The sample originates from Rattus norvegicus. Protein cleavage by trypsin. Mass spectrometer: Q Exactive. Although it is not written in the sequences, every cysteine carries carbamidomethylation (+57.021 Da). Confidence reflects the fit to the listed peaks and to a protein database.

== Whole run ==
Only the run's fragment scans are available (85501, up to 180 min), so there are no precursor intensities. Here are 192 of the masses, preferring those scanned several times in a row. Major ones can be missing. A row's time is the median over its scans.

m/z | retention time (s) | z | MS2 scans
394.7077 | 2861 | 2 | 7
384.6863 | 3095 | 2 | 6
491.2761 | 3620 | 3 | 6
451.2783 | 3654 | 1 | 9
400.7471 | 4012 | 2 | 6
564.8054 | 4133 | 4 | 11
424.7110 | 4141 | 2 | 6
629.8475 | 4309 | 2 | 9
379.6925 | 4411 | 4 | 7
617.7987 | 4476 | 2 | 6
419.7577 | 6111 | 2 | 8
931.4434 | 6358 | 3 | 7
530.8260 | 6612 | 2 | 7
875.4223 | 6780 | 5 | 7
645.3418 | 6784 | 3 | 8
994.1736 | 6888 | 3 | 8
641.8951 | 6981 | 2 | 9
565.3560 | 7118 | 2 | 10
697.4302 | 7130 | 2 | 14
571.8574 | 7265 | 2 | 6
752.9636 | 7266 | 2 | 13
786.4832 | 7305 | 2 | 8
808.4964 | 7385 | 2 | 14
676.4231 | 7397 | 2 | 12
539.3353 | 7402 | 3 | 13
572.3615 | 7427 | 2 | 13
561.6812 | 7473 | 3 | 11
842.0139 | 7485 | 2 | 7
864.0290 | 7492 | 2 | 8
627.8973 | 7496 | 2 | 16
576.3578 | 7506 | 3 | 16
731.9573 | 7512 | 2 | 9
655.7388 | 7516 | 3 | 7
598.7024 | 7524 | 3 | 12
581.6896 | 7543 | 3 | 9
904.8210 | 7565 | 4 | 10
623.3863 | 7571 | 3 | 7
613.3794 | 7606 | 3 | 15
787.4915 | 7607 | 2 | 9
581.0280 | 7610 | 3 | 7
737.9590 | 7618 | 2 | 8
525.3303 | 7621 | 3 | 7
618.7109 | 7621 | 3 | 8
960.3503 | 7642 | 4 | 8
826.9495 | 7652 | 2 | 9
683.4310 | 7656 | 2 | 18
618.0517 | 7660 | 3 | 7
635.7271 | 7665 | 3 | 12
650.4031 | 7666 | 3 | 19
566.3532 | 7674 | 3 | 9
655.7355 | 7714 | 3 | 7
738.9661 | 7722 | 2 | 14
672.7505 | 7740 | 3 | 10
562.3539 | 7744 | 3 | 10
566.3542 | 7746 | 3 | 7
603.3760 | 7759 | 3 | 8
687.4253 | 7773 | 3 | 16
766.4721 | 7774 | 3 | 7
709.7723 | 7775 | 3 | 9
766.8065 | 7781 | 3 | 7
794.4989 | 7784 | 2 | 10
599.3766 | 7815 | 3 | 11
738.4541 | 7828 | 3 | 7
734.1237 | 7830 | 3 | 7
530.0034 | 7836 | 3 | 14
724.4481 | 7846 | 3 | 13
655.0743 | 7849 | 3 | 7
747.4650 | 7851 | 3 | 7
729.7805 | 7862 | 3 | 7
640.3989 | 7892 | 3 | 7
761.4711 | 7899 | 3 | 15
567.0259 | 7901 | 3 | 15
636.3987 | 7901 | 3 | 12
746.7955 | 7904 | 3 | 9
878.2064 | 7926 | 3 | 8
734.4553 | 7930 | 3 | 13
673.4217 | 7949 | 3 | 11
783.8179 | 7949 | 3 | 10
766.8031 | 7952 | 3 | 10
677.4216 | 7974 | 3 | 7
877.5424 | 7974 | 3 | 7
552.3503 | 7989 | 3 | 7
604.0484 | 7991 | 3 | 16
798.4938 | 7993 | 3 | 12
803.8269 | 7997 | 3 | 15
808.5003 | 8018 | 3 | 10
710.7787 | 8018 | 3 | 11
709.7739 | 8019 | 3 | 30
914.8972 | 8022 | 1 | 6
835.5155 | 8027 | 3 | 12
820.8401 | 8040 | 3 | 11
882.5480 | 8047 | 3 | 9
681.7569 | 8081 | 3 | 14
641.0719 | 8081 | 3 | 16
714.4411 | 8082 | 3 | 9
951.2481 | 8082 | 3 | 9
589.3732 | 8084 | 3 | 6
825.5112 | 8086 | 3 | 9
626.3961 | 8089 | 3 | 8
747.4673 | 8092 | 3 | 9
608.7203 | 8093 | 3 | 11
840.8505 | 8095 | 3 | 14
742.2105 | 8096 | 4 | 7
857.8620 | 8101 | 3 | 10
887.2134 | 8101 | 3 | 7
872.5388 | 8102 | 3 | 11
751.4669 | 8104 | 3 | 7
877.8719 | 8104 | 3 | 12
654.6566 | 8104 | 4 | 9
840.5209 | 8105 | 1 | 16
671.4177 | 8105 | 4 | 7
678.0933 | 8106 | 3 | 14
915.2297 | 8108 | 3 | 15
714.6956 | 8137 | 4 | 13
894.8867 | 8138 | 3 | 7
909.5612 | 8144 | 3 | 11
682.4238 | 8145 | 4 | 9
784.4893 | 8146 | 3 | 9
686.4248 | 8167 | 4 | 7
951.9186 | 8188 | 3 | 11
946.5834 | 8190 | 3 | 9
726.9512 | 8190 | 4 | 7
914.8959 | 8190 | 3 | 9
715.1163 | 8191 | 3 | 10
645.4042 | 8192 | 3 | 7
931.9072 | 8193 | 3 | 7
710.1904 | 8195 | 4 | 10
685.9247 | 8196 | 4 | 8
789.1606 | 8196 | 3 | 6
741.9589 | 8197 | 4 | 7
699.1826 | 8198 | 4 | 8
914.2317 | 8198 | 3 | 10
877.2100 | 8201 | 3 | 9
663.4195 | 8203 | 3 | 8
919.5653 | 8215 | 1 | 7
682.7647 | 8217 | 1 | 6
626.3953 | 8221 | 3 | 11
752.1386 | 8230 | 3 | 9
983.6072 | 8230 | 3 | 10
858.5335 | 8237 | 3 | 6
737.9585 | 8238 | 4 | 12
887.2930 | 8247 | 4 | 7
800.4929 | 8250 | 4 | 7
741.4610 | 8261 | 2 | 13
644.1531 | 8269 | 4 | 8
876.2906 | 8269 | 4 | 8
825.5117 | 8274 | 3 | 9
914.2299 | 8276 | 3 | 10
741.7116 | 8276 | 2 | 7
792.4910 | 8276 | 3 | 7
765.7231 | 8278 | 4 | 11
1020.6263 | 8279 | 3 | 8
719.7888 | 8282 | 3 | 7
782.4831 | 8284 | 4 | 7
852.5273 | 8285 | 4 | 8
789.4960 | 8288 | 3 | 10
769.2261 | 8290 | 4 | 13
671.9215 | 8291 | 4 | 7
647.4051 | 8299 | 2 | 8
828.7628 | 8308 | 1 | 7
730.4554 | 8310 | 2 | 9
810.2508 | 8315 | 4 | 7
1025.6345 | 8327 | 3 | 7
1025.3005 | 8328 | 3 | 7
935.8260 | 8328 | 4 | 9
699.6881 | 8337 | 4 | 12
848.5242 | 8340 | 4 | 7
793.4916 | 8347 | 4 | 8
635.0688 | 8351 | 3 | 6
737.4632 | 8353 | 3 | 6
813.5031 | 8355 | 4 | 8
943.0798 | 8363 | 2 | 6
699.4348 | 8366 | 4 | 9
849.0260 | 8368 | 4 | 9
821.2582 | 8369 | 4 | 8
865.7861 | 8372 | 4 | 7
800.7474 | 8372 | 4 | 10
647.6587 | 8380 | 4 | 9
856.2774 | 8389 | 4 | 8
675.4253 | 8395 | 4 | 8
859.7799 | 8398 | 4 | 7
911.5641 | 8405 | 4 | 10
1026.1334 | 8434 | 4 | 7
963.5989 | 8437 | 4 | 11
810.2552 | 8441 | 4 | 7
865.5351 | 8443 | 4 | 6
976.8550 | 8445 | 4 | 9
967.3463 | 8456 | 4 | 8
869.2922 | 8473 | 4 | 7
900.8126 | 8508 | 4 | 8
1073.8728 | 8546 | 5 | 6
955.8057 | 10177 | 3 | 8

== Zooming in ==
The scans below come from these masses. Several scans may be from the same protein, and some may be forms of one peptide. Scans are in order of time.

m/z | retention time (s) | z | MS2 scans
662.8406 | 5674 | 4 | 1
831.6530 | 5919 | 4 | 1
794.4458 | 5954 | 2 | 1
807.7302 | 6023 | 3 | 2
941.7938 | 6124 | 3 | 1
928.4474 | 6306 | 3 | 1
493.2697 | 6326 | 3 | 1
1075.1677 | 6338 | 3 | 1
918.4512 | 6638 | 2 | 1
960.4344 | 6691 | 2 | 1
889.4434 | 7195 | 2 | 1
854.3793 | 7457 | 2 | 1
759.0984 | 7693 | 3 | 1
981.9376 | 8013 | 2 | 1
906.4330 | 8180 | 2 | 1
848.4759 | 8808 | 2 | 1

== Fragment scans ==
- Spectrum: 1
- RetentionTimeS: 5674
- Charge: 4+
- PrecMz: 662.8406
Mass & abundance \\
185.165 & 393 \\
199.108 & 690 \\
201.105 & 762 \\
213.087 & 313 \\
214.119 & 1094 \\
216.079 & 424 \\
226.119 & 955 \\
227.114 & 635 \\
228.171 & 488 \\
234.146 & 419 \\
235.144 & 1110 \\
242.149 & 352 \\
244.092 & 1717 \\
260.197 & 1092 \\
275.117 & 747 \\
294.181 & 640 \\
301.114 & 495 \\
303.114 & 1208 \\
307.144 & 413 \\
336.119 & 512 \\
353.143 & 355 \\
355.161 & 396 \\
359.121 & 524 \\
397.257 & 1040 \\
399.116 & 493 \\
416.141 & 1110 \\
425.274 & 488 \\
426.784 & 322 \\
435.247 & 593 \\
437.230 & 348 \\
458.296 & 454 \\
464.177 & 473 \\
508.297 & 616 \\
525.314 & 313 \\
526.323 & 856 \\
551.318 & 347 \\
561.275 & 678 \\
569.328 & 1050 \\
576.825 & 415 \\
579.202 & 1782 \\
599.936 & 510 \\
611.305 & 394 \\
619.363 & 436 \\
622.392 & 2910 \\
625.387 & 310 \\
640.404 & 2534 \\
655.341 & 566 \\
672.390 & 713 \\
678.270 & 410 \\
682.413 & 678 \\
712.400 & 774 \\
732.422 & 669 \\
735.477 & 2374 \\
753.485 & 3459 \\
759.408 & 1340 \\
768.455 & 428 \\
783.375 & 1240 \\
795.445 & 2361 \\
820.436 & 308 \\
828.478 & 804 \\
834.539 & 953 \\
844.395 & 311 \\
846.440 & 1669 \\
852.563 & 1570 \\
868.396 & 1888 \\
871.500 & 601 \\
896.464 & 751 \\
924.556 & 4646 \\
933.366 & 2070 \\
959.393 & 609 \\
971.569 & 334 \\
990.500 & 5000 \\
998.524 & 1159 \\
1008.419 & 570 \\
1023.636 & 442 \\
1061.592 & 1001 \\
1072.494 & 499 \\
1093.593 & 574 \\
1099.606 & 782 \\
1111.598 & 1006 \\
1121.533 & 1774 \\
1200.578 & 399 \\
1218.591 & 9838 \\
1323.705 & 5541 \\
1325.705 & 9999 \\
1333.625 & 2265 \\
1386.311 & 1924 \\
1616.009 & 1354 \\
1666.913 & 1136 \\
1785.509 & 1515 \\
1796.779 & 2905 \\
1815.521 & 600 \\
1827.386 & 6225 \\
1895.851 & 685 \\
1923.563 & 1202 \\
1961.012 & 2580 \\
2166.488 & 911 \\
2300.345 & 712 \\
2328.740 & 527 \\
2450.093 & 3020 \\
First choice: VKTPTLIVYGDQDPMGSSSFQHLK (confidence 99%)
Source protein: Putative protein-lysine deacylase ABHD14B (Abhd14b, Q6DGG1)
Interpreted peaks:
m/z 228.171: b2
m/z 260.197: y2
m/z 301.114: internal GDQ
m/z 336.119: internal YGD
m/z 359.121: internal DQD
m/z 397.257: y3
m/z 416.141: internal GDQD
m/z 425.274: internal PTLI
m/z 426.784: b8(2+)
m/z 464.177: internal YGDQ
m/z 508.297: y4-17
m/z 525.314: y4
m/z 561.275: y10(2+)
m/z 622.392: b6-18
m/z 640.404: b6
m/z 672.390: y5
m/z 735.477: b7-18
m/z 753.485: b7
m/z 759.408: y6
m/z 834.539: b8-18
m/z 846.440: y7
m/z 852.563: b8
m/z 990.500: y9
m/z 1121.533: y10
m/z 1200.578: y11-18
m/z 1218.591: y11
m/z 1333.625: y12
m/z 1796.779: y16
m/z 1895.851: y17

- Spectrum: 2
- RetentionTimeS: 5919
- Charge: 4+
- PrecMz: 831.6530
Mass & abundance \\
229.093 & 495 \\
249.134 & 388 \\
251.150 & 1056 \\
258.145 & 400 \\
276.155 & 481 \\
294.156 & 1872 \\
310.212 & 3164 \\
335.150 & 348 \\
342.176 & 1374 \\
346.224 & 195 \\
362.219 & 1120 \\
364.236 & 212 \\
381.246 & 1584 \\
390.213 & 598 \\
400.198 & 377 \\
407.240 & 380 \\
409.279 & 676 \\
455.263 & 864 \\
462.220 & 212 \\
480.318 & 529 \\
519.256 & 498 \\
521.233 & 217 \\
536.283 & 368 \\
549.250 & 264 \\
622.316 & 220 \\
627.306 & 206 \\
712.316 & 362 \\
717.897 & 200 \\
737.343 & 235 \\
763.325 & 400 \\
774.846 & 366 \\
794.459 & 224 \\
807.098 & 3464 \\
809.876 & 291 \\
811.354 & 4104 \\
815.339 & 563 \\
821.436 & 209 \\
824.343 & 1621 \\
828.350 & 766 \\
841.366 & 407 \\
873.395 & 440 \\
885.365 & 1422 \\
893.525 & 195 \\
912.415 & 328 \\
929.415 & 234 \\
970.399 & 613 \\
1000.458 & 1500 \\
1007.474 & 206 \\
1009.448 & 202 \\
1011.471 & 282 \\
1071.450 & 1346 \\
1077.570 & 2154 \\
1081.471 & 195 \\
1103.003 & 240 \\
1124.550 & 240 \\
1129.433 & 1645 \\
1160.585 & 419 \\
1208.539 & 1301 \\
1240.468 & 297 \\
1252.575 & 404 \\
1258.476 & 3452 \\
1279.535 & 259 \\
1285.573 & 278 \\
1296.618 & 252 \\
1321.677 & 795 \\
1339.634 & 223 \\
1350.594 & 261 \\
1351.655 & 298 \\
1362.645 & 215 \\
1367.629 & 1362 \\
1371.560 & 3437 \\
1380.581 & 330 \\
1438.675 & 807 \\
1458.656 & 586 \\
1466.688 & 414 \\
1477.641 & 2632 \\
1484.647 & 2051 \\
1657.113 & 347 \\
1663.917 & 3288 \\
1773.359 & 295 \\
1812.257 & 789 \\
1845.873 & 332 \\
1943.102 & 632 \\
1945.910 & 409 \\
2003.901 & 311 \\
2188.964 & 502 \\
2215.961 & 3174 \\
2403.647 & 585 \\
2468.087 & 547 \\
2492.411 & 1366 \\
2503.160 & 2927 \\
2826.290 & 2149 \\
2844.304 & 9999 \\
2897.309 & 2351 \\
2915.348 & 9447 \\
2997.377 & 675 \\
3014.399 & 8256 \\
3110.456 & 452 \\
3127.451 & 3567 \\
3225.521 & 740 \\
First choice: VPLVAPEDLRDDVIENAPTAHTEEYSGEEK (confidence 99%)
Source protein: Protein arginine N-methyltransferase 5 (Prmt5, A6KGU5)
Interpreted peaks:
m/z 258.145: y2-18
m/z 276.155: y2
m/z 310.212: b3
m/z 381.246: internal PLVA
m/z 409.279: b4
m/z 462.220: y4
m/z 480.318: b5
m/z 549.250: y5
m/z 712.316: y6
m/z 774.846: y14(2+)
m/z 821.436: b8
m/z 824.343: y7-17
m/z 841.366: y7
m/z 873.395: y23(3+)
m/z 970.399: y8
m/z 1071.450: y9
m/z 1279.535: y11
m/z 1380.581: y12
m/z 1477.641: y13
m/z 2003.901: y18
m/z 2215.961: y20-18
m/z 2503.160: y22
m/z 2826.290: y25-18
m/z 2844.304: y25
m/z 2897.309: y26-18
m/z 2915.348: y26
m/z 2997.377: y27-17
m/z 3014.399: y27
m/z 3110.456: y28-17
m/z 3127.451: y28
Further peaks fit a co-eluting peptide: YHVPVVVVPEGSASDTQEQAILR (3+), giving b3 400.198, b7 794.459, b8 893.525, y10 1160.585

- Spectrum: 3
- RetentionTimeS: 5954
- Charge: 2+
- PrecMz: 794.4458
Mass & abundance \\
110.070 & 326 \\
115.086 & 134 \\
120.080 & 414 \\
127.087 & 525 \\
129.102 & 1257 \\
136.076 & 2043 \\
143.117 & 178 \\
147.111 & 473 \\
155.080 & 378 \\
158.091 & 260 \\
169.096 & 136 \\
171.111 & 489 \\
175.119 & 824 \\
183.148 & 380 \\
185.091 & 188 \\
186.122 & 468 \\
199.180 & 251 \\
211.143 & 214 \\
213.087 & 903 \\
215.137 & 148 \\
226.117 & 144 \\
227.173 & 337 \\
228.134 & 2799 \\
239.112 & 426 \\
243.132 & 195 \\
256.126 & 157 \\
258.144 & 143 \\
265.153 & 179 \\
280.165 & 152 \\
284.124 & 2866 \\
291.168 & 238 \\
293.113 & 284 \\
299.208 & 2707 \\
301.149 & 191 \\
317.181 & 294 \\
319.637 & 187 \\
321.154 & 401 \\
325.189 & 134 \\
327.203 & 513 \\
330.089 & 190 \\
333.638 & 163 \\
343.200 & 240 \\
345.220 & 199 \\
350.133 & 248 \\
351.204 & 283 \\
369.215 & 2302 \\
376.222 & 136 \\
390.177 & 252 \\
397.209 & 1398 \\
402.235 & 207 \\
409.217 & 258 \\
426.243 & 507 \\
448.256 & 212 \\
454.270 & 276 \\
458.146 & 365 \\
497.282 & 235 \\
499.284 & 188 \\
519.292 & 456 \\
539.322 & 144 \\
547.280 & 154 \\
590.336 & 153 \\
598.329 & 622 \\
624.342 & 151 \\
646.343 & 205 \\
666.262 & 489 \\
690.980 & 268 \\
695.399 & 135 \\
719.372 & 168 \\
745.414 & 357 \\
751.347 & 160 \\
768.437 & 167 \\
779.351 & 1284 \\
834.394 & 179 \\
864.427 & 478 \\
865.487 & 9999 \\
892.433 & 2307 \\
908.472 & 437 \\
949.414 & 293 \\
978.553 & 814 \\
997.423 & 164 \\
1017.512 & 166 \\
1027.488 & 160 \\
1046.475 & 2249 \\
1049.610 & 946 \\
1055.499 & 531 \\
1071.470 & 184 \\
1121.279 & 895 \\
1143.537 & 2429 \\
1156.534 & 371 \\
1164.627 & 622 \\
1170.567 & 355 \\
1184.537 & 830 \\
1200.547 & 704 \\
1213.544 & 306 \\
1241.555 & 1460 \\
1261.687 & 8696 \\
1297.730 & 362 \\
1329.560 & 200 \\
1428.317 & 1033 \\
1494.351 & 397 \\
First choice: IGGVPDALPAVTAPGPR (confidence 99%)
Source protein: RCG53787 (Pdcd2l, A6JA87)
Interpreted peaks:
m/z 143.117: a2
m/z 158.091: y1-17
m/z 171.111: b2
m/z 175.119: y1
m/z 226.117: internal APG
m/z 228.134: b3
m/z 284.124: internal PDA
m/z 299.208: a4
m/z 327.203: b4
m/z 369.215: internal PAVT
m/z 397.209: internal PDAL
m/z 409.217: y4-17
m/z 426.243: y4
m/z 497.282: y5
m/z 598.329: y6
m/z 768.437: y8
m/z 865.487: y9
m/z 1049.610: y11
m/z 1164.627: y12
m/z 1261.687: y13

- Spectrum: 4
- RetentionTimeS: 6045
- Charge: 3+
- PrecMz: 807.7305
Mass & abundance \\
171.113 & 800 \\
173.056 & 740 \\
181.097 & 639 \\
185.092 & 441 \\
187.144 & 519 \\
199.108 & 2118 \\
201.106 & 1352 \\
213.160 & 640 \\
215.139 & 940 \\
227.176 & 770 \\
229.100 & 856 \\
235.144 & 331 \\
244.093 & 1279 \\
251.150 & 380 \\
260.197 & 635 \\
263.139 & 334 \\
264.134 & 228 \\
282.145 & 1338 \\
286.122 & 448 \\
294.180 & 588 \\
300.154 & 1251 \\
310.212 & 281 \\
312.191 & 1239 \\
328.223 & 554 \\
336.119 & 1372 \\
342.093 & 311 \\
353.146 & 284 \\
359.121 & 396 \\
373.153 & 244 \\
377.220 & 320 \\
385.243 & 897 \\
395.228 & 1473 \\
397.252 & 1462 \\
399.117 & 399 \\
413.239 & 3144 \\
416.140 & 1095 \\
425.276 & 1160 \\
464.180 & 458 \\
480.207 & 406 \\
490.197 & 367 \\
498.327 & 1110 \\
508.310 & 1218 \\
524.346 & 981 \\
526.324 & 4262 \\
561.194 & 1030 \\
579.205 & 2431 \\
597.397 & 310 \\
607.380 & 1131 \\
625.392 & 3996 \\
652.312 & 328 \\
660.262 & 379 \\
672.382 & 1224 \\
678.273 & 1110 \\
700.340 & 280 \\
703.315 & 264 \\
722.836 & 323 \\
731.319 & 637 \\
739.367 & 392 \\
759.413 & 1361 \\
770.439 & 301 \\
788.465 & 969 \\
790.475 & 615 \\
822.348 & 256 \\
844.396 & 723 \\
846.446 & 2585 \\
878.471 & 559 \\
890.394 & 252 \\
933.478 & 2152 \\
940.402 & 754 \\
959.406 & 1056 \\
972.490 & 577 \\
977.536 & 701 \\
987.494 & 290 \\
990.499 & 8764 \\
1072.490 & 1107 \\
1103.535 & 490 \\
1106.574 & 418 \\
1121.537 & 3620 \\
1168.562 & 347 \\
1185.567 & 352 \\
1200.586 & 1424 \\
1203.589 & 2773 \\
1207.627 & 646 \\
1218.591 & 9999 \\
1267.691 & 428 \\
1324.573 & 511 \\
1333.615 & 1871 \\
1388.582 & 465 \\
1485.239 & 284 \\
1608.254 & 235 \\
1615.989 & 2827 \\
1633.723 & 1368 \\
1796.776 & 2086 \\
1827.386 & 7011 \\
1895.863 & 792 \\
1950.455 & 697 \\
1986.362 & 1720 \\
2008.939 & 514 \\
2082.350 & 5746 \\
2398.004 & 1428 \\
Compared with scan 1, the neutral mass is about 227.16 Da lighter. Recurring here: that scan's y6, y7, y9, y10, y11, y12, y16 and y17. Moved by the same mass: scan 1's b6 to 413.239 (b4 here), b7 to 526.324 (b5 here), b8 to 625.392 (b6 here).
First choice: TPTLIVYGDQDPMGSSSFQHLK (confidence 99%)
Source protein: Putative protein-lysine deacylase ABHD14B (Abhd14b, Q6DGG1)
Interpreted peaks:
m/z 171.113: a2
m/z 173.056: internal GD
m/z 181.097: b2-18
m/z 187.144: internal TL-28
m/z 199.108: b2
m/z 201.106: internal PM-28
m/z 213.160: internal IV
m/z 215.139: internal TL
m/z 227.176: internal LI
m/z 229.100: internal PM
m/z 235.144: internal VY-28
m/z 244.093: internal DQ
m/z 251.150: internal HL
m/z 260.197: y2
m/z 263.139: internal VY
m/z 282.145: b3-18
m/z 286.122: internal PMG
m/z 294.180: internal PTL-18
m/z 300.154: b3
m/z 310.212: internal TLI-18
m/z 312.191: internal PTL
m/z 328.223: internal TLI
m/z 336.119: internal YGD
m/z 359.121: internal DQD
m/z 373.153: internal PMGS
m/z 385.243: a4
m/z 395.228: b4-18
m/z 397.252: y3
m/z 413.239: b4
m/z 416.140: internal GDQD
m/z 425.276: internal PTLI
m/z 464.180: internal YGDQ
m/z 498.327: a5
m/z 508.310: b5-18
m/z 524.346: internal PTLIV
m/z 526.324: b5
m/z 597.397: a6
m/z 607.380: b6-18
m/z 625.392: b6
m/z 672.382: y5
m/z 722.836: y13-17(2+)
m/z 759.413: y6
m/z 770.439: b7-18
m/z 846.446: y7
m/z 890.394: y16-17(2+)
m/z 933.478: y8
m/z 972.490: y9-18
m/z 990.499: y9
m/z 1072.490: b20-18(2+)
m/z 1103.535: y10-18
m/z 1121.537: y10
m/z 1185.567: b11-18
m/z 1200.586: y11-18
m/z 1203.589: b11
m/z 1218.591: y11
m/z 1333.615: y12
m/z 1633.723: y15
m/z 1796.776: y16
m/z 1895.863: y17
m/z 2008.939: y18

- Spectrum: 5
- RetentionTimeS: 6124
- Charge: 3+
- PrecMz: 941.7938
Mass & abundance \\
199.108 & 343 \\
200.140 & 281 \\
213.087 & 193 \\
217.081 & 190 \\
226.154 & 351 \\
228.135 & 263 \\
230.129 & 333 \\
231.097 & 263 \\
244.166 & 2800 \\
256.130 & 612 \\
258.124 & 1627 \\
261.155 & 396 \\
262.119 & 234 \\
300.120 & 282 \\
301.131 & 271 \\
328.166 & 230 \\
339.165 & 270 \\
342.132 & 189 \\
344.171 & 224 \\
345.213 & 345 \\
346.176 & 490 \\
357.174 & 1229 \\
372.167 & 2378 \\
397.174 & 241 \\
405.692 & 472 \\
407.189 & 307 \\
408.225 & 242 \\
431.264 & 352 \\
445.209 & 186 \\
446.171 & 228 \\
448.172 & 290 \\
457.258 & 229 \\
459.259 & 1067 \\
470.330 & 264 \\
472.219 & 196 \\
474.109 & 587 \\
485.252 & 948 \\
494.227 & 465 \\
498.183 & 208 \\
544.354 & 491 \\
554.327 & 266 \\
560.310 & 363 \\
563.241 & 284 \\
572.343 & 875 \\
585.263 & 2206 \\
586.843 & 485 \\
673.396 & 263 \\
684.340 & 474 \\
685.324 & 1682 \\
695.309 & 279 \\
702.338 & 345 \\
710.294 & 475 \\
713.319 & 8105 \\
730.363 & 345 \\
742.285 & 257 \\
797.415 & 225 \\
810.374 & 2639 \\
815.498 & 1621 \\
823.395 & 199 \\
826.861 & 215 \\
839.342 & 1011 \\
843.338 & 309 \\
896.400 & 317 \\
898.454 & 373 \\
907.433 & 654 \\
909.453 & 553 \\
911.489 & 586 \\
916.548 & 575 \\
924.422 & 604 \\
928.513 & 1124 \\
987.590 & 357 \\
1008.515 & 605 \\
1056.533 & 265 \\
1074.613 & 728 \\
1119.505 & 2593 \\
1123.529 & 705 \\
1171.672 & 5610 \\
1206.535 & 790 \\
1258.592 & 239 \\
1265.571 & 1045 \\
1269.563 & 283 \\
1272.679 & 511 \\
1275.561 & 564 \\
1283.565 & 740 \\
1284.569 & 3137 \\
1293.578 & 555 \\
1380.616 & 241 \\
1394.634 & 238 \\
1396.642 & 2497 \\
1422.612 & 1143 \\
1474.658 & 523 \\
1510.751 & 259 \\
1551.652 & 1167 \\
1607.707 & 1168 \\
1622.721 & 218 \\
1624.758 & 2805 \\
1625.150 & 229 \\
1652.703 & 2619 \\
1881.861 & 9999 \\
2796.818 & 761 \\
First choice: [+42.0106]-AEGERQPPPDSSEETPSATPTFIIPK (confidence 99%)
Source protein: Serine/threonine-protein phosphatase 2A activator (Ptpa, F7FF51)
Interpreted peaks:
m/z 199.108: internal TP
m/z 213.087: internal PD
m/z 217.081: internal SE
m/z 226.154: y2-18
m/z 231.097: internal ET
m/z 244.166: y2
m/z 256.130: internal PSA
m/z 300.120: b3
m/z 328.166: internal PTF-18
m/z 346.176: internal PTF
m/z 357.174: internal TPSA
m/z 397.174: b7-17(2+)
m/z 405.692: b7(2+)
m/z 407.189: internal PPPD
m/z 445.209: b8-18(2+)
m/z 459.259: internal PTFI
m/z 470.330: y4
m/z 494.227: b9-17(2+)
m/z 572.343: internal PTFII
m/z 585.263: b5
m/z 685.324: a6
m/z 695.309: b6-18
m/z 713.319: b6
m/z 810.374: b7
m/z 815.498: y7
m/z 826.861: b15(2+)
m/z 907.433: b8
m/z 916.548: y8
m/z 987.590: y9
m/z 1074.613: y10
m/z 1119.505: b10
m/z 1171.672: y11
m/z 1206.535: b11
m/z 1265.571: a12
m/z 1275.561: b12-18
m/z 1293.578: b12
m/z 1422.612: b13
m/z 1551.652: b14
m/z 1652.703: b15

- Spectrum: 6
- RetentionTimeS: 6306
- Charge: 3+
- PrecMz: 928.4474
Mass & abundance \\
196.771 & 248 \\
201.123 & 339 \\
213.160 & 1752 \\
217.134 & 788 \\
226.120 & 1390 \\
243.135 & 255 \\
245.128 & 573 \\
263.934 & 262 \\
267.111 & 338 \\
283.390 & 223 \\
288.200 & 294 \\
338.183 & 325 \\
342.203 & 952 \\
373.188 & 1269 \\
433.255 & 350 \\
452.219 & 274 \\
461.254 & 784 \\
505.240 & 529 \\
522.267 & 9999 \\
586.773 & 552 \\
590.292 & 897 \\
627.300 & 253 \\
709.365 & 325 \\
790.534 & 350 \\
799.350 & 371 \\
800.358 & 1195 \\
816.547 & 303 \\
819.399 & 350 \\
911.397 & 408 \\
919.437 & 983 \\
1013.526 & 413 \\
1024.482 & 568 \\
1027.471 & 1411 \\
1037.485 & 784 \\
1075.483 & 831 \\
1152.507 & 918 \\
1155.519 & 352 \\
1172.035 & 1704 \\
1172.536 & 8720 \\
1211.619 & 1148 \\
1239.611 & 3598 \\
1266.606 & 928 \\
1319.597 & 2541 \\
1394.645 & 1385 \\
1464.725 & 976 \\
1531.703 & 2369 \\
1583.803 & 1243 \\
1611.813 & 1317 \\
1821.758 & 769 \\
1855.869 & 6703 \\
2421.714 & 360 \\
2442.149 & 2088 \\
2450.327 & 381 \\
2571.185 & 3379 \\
First choice: LVEVGTEREPEPQFPFQYDPSYR (confidence 99%)
Source protein: G-protein coupled receptor-associated sorting protein 1 (Gprasp1, Q920R4)
Interpreted peaks:
m/z 213.160: b2
m/z 217.134: internal FP-28
m/z 226.120: internal PQ
m/z 245.128: internal FP
m/z 338.183: y2
m/z 342.203: b3
m/z 373.188: internal PQF
m/z 505.240: y4-17
m/z 522.267: y4
m/z 586.773: y9(2+)
m/z 800.358: y6
m/z 911.397: y7-17
m/z 1013.526: b9
m/z 1075.483: y8
m/z 1155.519: y9-17
m/z 1172.035: y19(2+)
m/z 1172.536: y9
m/z 1211.619: a11
m/z 1239.611: b11
m/z 1319.597: y10
m/z 1464.725: b13
m/z 1583.803: a14
m/z 1611.813: b14
m/z 2442.149: y20
m/z 2571.185: y21

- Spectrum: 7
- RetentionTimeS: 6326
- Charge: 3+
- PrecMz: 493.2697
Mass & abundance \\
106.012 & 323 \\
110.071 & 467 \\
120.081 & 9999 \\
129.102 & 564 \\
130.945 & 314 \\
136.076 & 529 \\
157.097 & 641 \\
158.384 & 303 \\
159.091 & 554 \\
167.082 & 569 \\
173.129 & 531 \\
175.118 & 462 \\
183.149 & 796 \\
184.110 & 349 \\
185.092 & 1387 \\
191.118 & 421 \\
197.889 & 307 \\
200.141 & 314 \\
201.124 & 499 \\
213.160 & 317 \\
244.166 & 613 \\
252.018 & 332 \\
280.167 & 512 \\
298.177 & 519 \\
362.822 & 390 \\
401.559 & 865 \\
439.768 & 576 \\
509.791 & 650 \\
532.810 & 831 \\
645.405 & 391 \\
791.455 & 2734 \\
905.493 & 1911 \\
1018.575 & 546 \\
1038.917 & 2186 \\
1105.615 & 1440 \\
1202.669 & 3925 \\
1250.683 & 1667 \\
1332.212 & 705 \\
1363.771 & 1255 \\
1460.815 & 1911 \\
First choice: AGFPSLNPFRFPK (confidence 99%)
Source protein: G-protein coupled receptor-associated sorting protein 1 (Gprasp1, Q920R4)
Interpreted peaks:
m/z 120.081: Imm-F
m/z 129.102: y1-18
m/z 157.097: internal PS-28
m/z 167.082: internal PS-18
m/z 173.129: internal SL-28
m/z 185.092: internal PS
m/z 201.124: internal SL
m/z 244.166: y2
m/z 280.167: internal PSL-18
m/z 298.177: internal PSL
m/z 401.559: y10(3+)
m/z 509.791: y8(2+)
m/z 791.455: y6
m/z 905.493: y7
m/z 1018.575: y8
m/z 1105.615: y9
m/z 1202.669: y10

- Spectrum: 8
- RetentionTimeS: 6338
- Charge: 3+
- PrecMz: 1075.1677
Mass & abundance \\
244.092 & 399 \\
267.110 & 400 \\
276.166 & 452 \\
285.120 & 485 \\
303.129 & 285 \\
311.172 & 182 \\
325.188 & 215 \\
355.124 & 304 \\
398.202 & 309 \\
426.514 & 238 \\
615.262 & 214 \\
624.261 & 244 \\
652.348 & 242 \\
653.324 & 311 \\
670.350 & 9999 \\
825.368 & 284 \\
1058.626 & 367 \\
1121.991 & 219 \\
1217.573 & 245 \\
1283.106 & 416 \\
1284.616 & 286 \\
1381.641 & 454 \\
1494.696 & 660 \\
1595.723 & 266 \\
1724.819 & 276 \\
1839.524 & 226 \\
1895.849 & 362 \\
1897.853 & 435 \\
First choice: NTSLENPVQDQSWMVLSHSEVGDPPAETR (confidence 90%)
Source protein: Protein prune homolog 2 (rCG_47433, A6I0J1)
Interpreted peaks:
m/z 244.092: internal EN
m/z 276.166: y2
m/z 285.120: b3-18
m/z 303.129: b3
m/z 311.172: internal NPV
m/z 325.188: internal PVQ
m/z 398.202: b4-18
m/z 652.348: y6-18
m/z 653.324: y6-17
m/z 670.350: y6
m/z 825.368: y8-17
m/z 1283.106: y23(2+)
m/z 1381.641: y13
m/z 1494.696: y14
m/z 1724.819: y16

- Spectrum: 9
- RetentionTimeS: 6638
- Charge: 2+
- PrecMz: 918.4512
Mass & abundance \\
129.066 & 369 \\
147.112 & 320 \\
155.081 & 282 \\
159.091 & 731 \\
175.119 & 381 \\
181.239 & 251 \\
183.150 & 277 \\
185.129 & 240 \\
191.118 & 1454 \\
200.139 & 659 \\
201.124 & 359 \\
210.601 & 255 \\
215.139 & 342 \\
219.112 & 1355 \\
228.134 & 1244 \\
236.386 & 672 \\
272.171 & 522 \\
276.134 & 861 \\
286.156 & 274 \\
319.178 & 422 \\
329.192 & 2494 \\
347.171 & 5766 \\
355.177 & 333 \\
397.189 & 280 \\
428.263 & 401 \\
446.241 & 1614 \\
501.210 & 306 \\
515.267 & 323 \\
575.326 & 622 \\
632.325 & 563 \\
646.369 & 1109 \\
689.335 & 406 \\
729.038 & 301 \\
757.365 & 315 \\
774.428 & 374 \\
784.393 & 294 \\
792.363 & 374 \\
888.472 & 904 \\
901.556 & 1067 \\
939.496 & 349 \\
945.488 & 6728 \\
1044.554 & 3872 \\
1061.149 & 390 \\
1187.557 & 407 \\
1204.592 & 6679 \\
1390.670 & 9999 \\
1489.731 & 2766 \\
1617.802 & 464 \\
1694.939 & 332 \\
First choice: AFQVWCVGNQAFVGPR (confidence 99%)
Source protein: Very-long-chain 3-oxoacyl-CoA reductase (Hsd17b12, Q6P7R8)
Interpreted peaks:
m/z 155.081: internal GP
m/z 159.091: Imm-W
m/z 175.119: y1
m/z 191.118: a2
m/z 200.139: internal QV-28
m/z 219.112: b2
m/z 228.134: internal QV
m/z 272.171: y2
m/z 276.134: internal FQ
m/z 286.156: internal VW
m/z 319.178: a3
m/z 329.192: y3
m/z 347.171: b3
m/z 428.263: y4
m/z 446.241: b4
m/z 575.326: y5
m/z 632.325: b5
m/z 646.369: y6
m/z 774.428: y7
m/z 792.363: b6
m/z 888.472: y8
m/z 945.488: y9
m/z 1044.554: y10
m/z 1187.557: y11-17
m/z 1204.592: y11
m/z 1390.670: y12
m/z 1489.731: y13
m/z 1617.802: y14

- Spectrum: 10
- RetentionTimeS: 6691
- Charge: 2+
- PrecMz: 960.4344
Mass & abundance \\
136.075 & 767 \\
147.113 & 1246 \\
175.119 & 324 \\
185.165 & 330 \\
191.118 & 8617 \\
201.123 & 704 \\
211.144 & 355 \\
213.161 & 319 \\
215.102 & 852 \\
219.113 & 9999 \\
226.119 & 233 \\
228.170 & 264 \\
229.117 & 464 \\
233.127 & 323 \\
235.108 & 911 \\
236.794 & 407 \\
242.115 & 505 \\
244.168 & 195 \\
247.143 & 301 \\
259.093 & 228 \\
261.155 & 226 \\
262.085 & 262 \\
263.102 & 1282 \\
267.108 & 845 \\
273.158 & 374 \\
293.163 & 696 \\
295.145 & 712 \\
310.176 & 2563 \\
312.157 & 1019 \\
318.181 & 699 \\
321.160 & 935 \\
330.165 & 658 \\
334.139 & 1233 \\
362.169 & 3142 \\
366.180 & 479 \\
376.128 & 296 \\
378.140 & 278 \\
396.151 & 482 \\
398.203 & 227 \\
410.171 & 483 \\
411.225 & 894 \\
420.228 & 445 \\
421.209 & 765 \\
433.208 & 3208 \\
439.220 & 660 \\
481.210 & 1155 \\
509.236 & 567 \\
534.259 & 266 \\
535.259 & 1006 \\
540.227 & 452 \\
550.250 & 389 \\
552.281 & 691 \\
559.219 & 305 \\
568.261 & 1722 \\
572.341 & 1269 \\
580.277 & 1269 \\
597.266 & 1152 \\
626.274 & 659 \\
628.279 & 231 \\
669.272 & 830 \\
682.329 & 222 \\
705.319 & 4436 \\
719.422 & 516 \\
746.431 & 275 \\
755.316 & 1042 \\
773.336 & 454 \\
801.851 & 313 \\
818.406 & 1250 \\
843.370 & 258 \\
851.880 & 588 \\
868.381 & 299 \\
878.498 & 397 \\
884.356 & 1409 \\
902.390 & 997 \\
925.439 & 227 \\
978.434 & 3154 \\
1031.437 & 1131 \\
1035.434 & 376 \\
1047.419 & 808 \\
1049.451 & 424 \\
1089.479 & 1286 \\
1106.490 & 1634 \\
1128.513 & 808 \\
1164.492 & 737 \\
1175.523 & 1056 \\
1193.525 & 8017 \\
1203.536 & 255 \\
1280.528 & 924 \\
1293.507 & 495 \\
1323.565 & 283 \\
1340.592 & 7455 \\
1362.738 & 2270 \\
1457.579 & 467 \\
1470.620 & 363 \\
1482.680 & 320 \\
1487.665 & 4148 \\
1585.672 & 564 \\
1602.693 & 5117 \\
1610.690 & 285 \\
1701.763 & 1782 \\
First choice: AFVDFFSQCLHEEYK (confidence 99%)
Source protein: Very-long-chain 3-oxoacyl-CoA reductase (Hsd17b12, Q6P7R8)
Interpreted peaks:
m/z 136.075: Imm-Y
m/z 147.113: y1
m/z 191.118: a2
m/z 215.102: internal VD
m/z 219.113: b2
m/z 235.108: internal FS
m/z 247.143: internal FV
m/z 259.093: internal EE
m/z 263.102: internal DF
m/z 267.108: internal HE
m/z 295.145: internal FF
m/z 310.176: y2
m/z 318.181: b3
m/z 362.169: internal FVD
m/z 376.128: internal SQC
m/z 378.140: internal HEE-18
m/z 396.151: internal HEE
m/z 410.171: internal DFF
m/z 421.209: y3-18
m/z 433.208: b4
m/z 439.220: y3
m/z 481.210: y7-17(2+)
m/z 509.236: internal FVDF
m/z 540.227: internal CLHE
m/z 550.250: y4-18
m/z 552.281: a5
m/z 568.261: y4
m/z 580.277: b5
m/z 597.266: y9(2+)
m/z 705.319: y5
m/z 801.851: y12(2+)
m/z 818.406: y6
m/z 978.434: y7
m/z 1106.490: y8
m/z 1175.523: y9-18
m/z 1193.525: y9
m/z 1323.565: y10-17
m/z 1340.592: y10
m/z 1487.665: y11
m/z 1585.672: y12-17
m/z 1602.693: y12
m/z 1610.690: b13
m/z 1701.763: y13

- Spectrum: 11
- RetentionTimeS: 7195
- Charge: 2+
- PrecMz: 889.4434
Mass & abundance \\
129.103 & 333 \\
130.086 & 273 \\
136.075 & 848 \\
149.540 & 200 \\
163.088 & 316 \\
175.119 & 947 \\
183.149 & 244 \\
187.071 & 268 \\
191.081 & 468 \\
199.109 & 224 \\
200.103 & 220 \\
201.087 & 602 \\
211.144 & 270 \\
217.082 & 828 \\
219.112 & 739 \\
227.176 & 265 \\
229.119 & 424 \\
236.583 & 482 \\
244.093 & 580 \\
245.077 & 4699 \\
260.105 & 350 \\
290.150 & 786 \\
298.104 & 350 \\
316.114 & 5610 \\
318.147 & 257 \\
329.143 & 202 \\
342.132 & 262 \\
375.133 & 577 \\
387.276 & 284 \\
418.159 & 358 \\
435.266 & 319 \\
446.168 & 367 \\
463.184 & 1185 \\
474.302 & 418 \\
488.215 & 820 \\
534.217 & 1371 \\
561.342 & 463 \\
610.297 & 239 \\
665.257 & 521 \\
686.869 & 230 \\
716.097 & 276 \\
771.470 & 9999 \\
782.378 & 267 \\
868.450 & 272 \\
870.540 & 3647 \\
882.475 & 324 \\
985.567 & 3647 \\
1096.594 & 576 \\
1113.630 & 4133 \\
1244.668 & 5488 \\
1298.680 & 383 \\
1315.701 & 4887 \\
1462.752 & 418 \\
First choice: DEAFAMQDVPLSSIVR (confidence 99%)
Source protein: Large ribosomal subunit protein uL11m (Mrpl11, Q5XIE3)
Interpreted peaks:
m/z 175.119: y1
m/z 183.149: internal PL-28
m/z 201.087: internal EA
m/z 211.144: internal PL
m/z 217.082: a2
m/z 219.112: internal AF
m/z 244.093: internal QD
m/z 245.077: b2
m/z 260.105: internal MQ
m/z 290.150: internal AFA
m/z 298.104: b3-18
m/z 316.114: b3
m/z 375.133: internal MQD
m/z 387.276: y3
m/z 446.168: internal AMQD
m/z 463.184: b4
m/z 474.302: y4
m/z 534.217: b5
m/z 561.342: y5
m/z 665.257: b6
m/z 771.470: y7
m/z 870.540: y8
m/z 985.567: y9
m/z 1096.594: y10-17
m/z 1113.630: y10
m/z 1244.668: y11
m/z 1298.680: y12-17
m/z 1315.701: y12
m/z 1462.752: y13

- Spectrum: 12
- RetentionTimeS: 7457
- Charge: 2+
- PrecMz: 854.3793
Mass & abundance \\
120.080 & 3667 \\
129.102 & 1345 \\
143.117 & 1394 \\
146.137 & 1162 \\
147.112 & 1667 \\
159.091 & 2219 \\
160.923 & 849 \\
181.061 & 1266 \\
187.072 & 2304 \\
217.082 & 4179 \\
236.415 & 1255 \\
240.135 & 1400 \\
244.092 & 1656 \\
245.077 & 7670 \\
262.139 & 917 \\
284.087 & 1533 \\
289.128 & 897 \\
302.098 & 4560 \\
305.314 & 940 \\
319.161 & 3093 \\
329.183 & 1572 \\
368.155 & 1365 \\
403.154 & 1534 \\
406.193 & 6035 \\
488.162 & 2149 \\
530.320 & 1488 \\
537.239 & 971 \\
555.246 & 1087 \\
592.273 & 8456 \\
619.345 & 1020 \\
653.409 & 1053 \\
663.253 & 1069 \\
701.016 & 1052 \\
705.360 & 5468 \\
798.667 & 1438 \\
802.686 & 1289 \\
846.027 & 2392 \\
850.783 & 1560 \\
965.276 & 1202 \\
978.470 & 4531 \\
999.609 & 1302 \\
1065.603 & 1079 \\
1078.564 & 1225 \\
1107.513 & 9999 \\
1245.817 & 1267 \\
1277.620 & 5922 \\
First choice: DEGEGIESWLWSGDK (confidence 99%)
Source protein: G-protein coupled receptor-associated sorting protein 1 (Gprasp1, Q920R4)
Interpreted peaks:
m/z 129.102: y1-18
m/z 147.112: y1
m/z 159.091: Imm-W
m/z 187.072: internal EG
m/z 217.082: a2
m/z 244.092: internal GEG
m/z 245.077: b2
m/z 262.139: y2
m/z 284.087: b3-18
m/z 302.098: b3
m/z 319.161: y3
m/z 406.193: y4
m/z 488.162: b5
m/z 592.273: y5
m/z 705.360: y6
m/z 978.470: y8
m/z 1107.513: y9
m/z 1277.620: y11

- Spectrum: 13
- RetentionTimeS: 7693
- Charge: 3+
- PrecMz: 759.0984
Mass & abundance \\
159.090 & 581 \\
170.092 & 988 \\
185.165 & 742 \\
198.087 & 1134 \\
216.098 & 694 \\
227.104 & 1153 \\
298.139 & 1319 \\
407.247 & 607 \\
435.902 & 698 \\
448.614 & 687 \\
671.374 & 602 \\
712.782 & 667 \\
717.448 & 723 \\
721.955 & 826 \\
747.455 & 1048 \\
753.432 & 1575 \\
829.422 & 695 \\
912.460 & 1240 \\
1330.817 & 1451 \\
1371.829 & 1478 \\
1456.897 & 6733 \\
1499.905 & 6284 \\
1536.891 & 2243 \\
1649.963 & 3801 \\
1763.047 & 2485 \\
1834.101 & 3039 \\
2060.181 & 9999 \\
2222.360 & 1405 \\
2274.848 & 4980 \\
First choice: QSPEALLEALRDPVLALQGVR (confidence 90%)
Source protein: IQ motif containing GTPase activating protein 3 (Iqgap3, D3ZCS4)
Interpreted peaks:
m/z 198.087: b2-18
m/z 216.098: b2
m/z 227.104: internal PE
m/z 298.139: internal PEA
m/z 753.432: precursor-17(3+)
m/z 1536.891: y14
m/z 1649.963: y15
m/z 1763.047: y16
m/z 1834.101: y17
m/z 2060.181: y19

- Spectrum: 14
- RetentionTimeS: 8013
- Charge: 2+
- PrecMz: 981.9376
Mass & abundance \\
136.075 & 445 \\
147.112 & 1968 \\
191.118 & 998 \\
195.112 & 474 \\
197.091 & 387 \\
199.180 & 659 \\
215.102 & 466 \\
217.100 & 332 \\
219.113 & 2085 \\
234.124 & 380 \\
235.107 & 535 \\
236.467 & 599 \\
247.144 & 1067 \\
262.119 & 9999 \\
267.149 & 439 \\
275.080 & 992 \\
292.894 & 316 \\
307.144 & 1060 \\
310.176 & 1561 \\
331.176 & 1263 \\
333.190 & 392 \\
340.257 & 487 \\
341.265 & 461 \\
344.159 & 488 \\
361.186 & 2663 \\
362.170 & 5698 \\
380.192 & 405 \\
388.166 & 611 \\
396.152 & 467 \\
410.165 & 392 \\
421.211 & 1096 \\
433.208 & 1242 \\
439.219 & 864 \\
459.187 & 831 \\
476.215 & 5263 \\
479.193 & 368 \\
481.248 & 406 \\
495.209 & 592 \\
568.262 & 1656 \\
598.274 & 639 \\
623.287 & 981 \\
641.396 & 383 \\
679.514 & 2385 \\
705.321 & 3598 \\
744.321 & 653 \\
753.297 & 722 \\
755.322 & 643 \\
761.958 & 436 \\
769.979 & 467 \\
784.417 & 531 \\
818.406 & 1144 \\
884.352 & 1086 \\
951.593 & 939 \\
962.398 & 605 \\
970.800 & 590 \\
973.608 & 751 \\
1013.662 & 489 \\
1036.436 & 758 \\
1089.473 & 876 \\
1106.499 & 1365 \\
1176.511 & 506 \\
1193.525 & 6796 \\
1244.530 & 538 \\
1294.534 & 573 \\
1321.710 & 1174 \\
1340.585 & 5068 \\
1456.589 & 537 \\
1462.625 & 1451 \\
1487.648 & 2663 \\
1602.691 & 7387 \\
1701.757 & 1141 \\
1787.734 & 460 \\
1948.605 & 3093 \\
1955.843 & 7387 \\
Compared with scan 10, the neutral mass is about 43.01 Da heavier. Recurring here: that scan's y4, y5, y6, y8, y9, y10, y12 and y13. Shifted by that mass: that scan's b2 to 262.119, b3 to 361.186, b4 to 476.215, b5 to 623.287.
First choice: [+43.0058]-AFVDFFSQCLHEEYK (confidence 80%)
Source protein: Very-long-chain 3-oxoacyl-CoA reductase (Hsd17b12, Q6P7R8), if the peptide is right
Interpreted peaks:
m/z 136.075: Imm-Y
m/z 147.112: y1
m/z 215.102: internal VD
m/z 234.124: a2
m/z 235.107: internal FS
m/z 247.144: internal FV
m/z 262.119: b2
m/z 310.176: y2
m/z 333.190: a3
m/z 361.186: b3
m/z 362.170: internal FVD
m/z 380.192: internal LHE
m/z 396.152: internal HEE
m/z 421.211: y3-18
m/z 439.219: y3
m/z 476.215: b4
m/z 568.262: y4
m/z 623.287: b5
m/z 705.321: y5
m/z 818.406: y6
m/z 1089.473: y8-17
m/z 1106.499: y8
m/z 1176.511: y9-17
m/z 1193.525: y9
m/z 1340.585: y10
m/z 1602.691: y12
m/z 1701.757: y13

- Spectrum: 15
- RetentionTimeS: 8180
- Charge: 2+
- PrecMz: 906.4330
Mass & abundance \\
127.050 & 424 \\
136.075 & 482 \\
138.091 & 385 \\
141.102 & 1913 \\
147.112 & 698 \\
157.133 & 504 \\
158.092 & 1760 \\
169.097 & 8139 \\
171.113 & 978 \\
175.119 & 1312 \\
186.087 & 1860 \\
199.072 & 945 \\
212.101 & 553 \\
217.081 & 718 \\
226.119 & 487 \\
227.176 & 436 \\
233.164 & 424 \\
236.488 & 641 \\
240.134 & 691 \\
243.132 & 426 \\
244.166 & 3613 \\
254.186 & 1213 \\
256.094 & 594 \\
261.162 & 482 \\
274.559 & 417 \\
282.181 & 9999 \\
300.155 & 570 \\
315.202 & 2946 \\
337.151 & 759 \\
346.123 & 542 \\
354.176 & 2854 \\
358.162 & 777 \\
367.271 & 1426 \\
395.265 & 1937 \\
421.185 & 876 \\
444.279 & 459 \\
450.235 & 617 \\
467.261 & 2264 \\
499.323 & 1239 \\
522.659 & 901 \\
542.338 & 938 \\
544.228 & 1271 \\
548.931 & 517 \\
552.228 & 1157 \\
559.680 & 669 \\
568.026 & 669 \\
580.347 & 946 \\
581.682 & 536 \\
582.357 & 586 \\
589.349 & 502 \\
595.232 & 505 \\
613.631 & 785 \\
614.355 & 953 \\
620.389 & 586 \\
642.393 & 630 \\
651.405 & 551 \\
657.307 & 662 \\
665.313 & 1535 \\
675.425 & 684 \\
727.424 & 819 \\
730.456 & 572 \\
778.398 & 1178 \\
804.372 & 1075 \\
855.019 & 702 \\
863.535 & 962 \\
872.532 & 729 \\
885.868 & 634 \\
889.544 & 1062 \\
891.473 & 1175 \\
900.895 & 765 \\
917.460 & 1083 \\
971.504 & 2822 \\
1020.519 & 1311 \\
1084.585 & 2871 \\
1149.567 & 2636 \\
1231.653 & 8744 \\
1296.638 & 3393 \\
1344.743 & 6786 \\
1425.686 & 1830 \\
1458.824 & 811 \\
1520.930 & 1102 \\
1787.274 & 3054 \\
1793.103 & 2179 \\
First choice: IGSEEFEELLLMMDR (confidence 99%)
Source protein: G-protein coupled receptor-associated sorting protein 1 (Gprasp1, Q920R4)
Interpreted peaks:
m/z 158.092: y1-17
m/z 171.113: b2
m/z 175.119: y1
m/z 240.134: b3-18
m/z 421.185: y3
m/z 552.228: y4
m/z 665.313: y5
m/z 778.398: y6
m/z 891.473: y7
m/z 1020.519: y8
m/z 1149.567: y9
m/z 1296.638: y10
m/z 1425.686: y11
Further peaks fit a co-eluting peptide: NAPAIIFIDELDAIAPK (2+), giving y1 147.112, b2 186.087, y2 244.166, y3 315.202, b4 354.176, b5 467.261, y5 499.323, b6 580.347, y6 614.355, y9 971.504, y10 1084.585, y11 1231.653, y12 1344.743

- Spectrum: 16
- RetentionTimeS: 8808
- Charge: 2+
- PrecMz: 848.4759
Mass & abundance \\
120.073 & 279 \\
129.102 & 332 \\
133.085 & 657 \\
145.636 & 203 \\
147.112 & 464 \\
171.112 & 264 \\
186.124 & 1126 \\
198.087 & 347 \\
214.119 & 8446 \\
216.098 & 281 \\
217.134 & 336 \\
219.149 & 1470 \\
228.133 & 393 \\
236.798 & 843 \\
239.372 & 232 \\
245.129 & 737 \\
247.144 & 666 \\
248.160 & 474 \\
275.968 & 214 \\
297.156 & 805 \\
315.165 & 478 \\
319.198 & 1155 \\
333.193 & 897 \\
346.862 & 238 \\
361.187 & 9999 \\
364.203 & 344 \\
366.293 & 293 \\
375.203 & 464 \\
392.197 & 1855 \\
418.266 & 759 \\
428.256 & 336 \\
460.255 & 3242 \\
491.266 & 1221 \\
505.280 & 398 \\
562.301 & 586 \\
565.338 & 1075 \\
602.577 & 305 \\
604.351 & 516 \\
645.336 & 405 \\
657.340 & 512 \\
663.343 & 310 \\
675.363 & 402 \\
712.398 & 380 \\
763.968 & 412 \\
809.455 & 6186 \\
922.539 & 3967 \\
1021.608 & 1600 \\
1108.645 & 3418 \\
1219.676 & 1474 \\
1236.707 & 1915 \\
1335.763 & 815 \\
First choice: [+43.0058]-GIFVQSVLPFFVATK (confidence 85%)
Source protein: Very-long-chain 3-oxoacyl-CoA reductase (Hsd17b12, Q6P7R8)
Interpreted peaks:
m/z 129.102: y1-18
m/z 147.112: y1
m/z 171.112: internal VA
m/z 186.124: a2
m/z 198.087: internal QS-18
m/z 214.119: b2
m/z 216.098: internal QS
m/z 217.134: internal PF-28
m/z 219.149: internal FV-28
m/z 228.133: internal VQ
m/z 245.129: internal PF
m/z 247.144: internal FV
m/z 248.160: y2
m/z 297.156: internal VQS-18
m/z 315.165: internal VQS
m/z 319.198: y3
m/z 333.193: a3
m/z 361.187: b3
m/z 375.203: internal FVQ
m/z 392.197: internal PFF
m/z 418.266: y4
m/z 460.255: b4
m/z 491.266: internal PFFV
m/z 505.280: internal LPFF
m/z 562.301: internal PFFVA
m/z 565.338: y5
m/z 657.340: b6-18
m/z 712.398: y6
m/z 809.455: y7
m/z 922.539: y8
m/z 1021.608: y9
m/z 1108.645: y10
m/z 1219.676: y11-17
m/z 1236.707: y11
m/z 1335.763: y12

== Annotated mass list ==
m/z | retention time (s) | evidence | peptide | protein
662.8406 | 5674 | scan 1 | VKTPTLIVYGDQDPMGSSSFQHLK | Abhd14b
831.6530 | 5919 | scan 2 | VPLVAPEDLRDDVIENAPTAHTEEYSGEEK | Prmt5
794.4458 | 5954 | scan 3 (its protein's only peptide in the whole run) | IGGVPDALPAVTAPGPR | Pdcd2l (rests on one peptide)
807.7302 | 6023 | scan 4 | TPTLIVYGDQDPMGSSSFQHLK | Abhd14b
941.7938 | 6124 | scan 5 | [+42.0106]-AEGERQPPPDSSEETPSATPTFIIPK | Ptpa
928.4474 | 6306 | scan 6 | LVEVGTEREPEPQFPFQYDPSYR | Gprasp1
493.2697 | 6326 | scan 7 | AGFPSLNPFRFPK | Gprasp1
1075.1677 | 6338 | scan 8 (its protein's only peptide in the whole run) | NTSLENPVQDQSWMVLSHSEVGDPPAETR | Protein prune homolog 2 (A6I0J1) (rests on one peptide)
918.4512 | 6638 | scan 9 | AFQVWCVGNQAFVGPR | Hsd17b12
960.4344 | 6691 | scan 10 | AFVDFFSQCLHEEYK | Hsd17b12
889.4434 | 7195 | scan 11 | DEAFAMQDVPLSSIVR | Mrpl11
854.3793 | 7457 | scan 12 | DEGEGIESWLWSGDK | Gprasp1
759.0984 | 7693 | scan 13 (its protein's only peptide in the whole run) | QSPEALLEALRDPVLALQGVR | Iqgap3 (rests on one peptide)
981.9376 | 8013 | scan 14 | [+43.0058]-AFVDFFSQCLHEEYK (uncertain) | Hsd17b12, if the peptide is right
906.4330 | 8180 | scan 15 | IGSEEFEELLLMMDR | Gprasp1
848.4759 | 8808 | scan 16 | [+43.0058]-GIFVQSVLPFFVATK | Hsd17b12

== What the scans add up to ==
- Scans 1 and 4: 2 peptides of Putative protein-lysine deacylase ABHD14B (Abhd14b, Q6DGG1). These scans cover residues 150-173 of its 210 residues.
- Scans 6, 7, 12 and 15: 4 peptides of G-protein coupled receptor-associated sorting protein 1 (Gprasp1, Q920R4). These scans cover residues 894-908, 1019-1031, 1047-1069 and 1100-1114 of its 1346 residues.
- Scans 9, 10 and 16: 3 peptides of Very-long-chain 3-oxoacyl-CoA reductase (Hsd17b12, Q6P7R8). These scans cover residues 33-48, 207-221 and 224-238 of its 312 residues. Scan 14 may belong here too.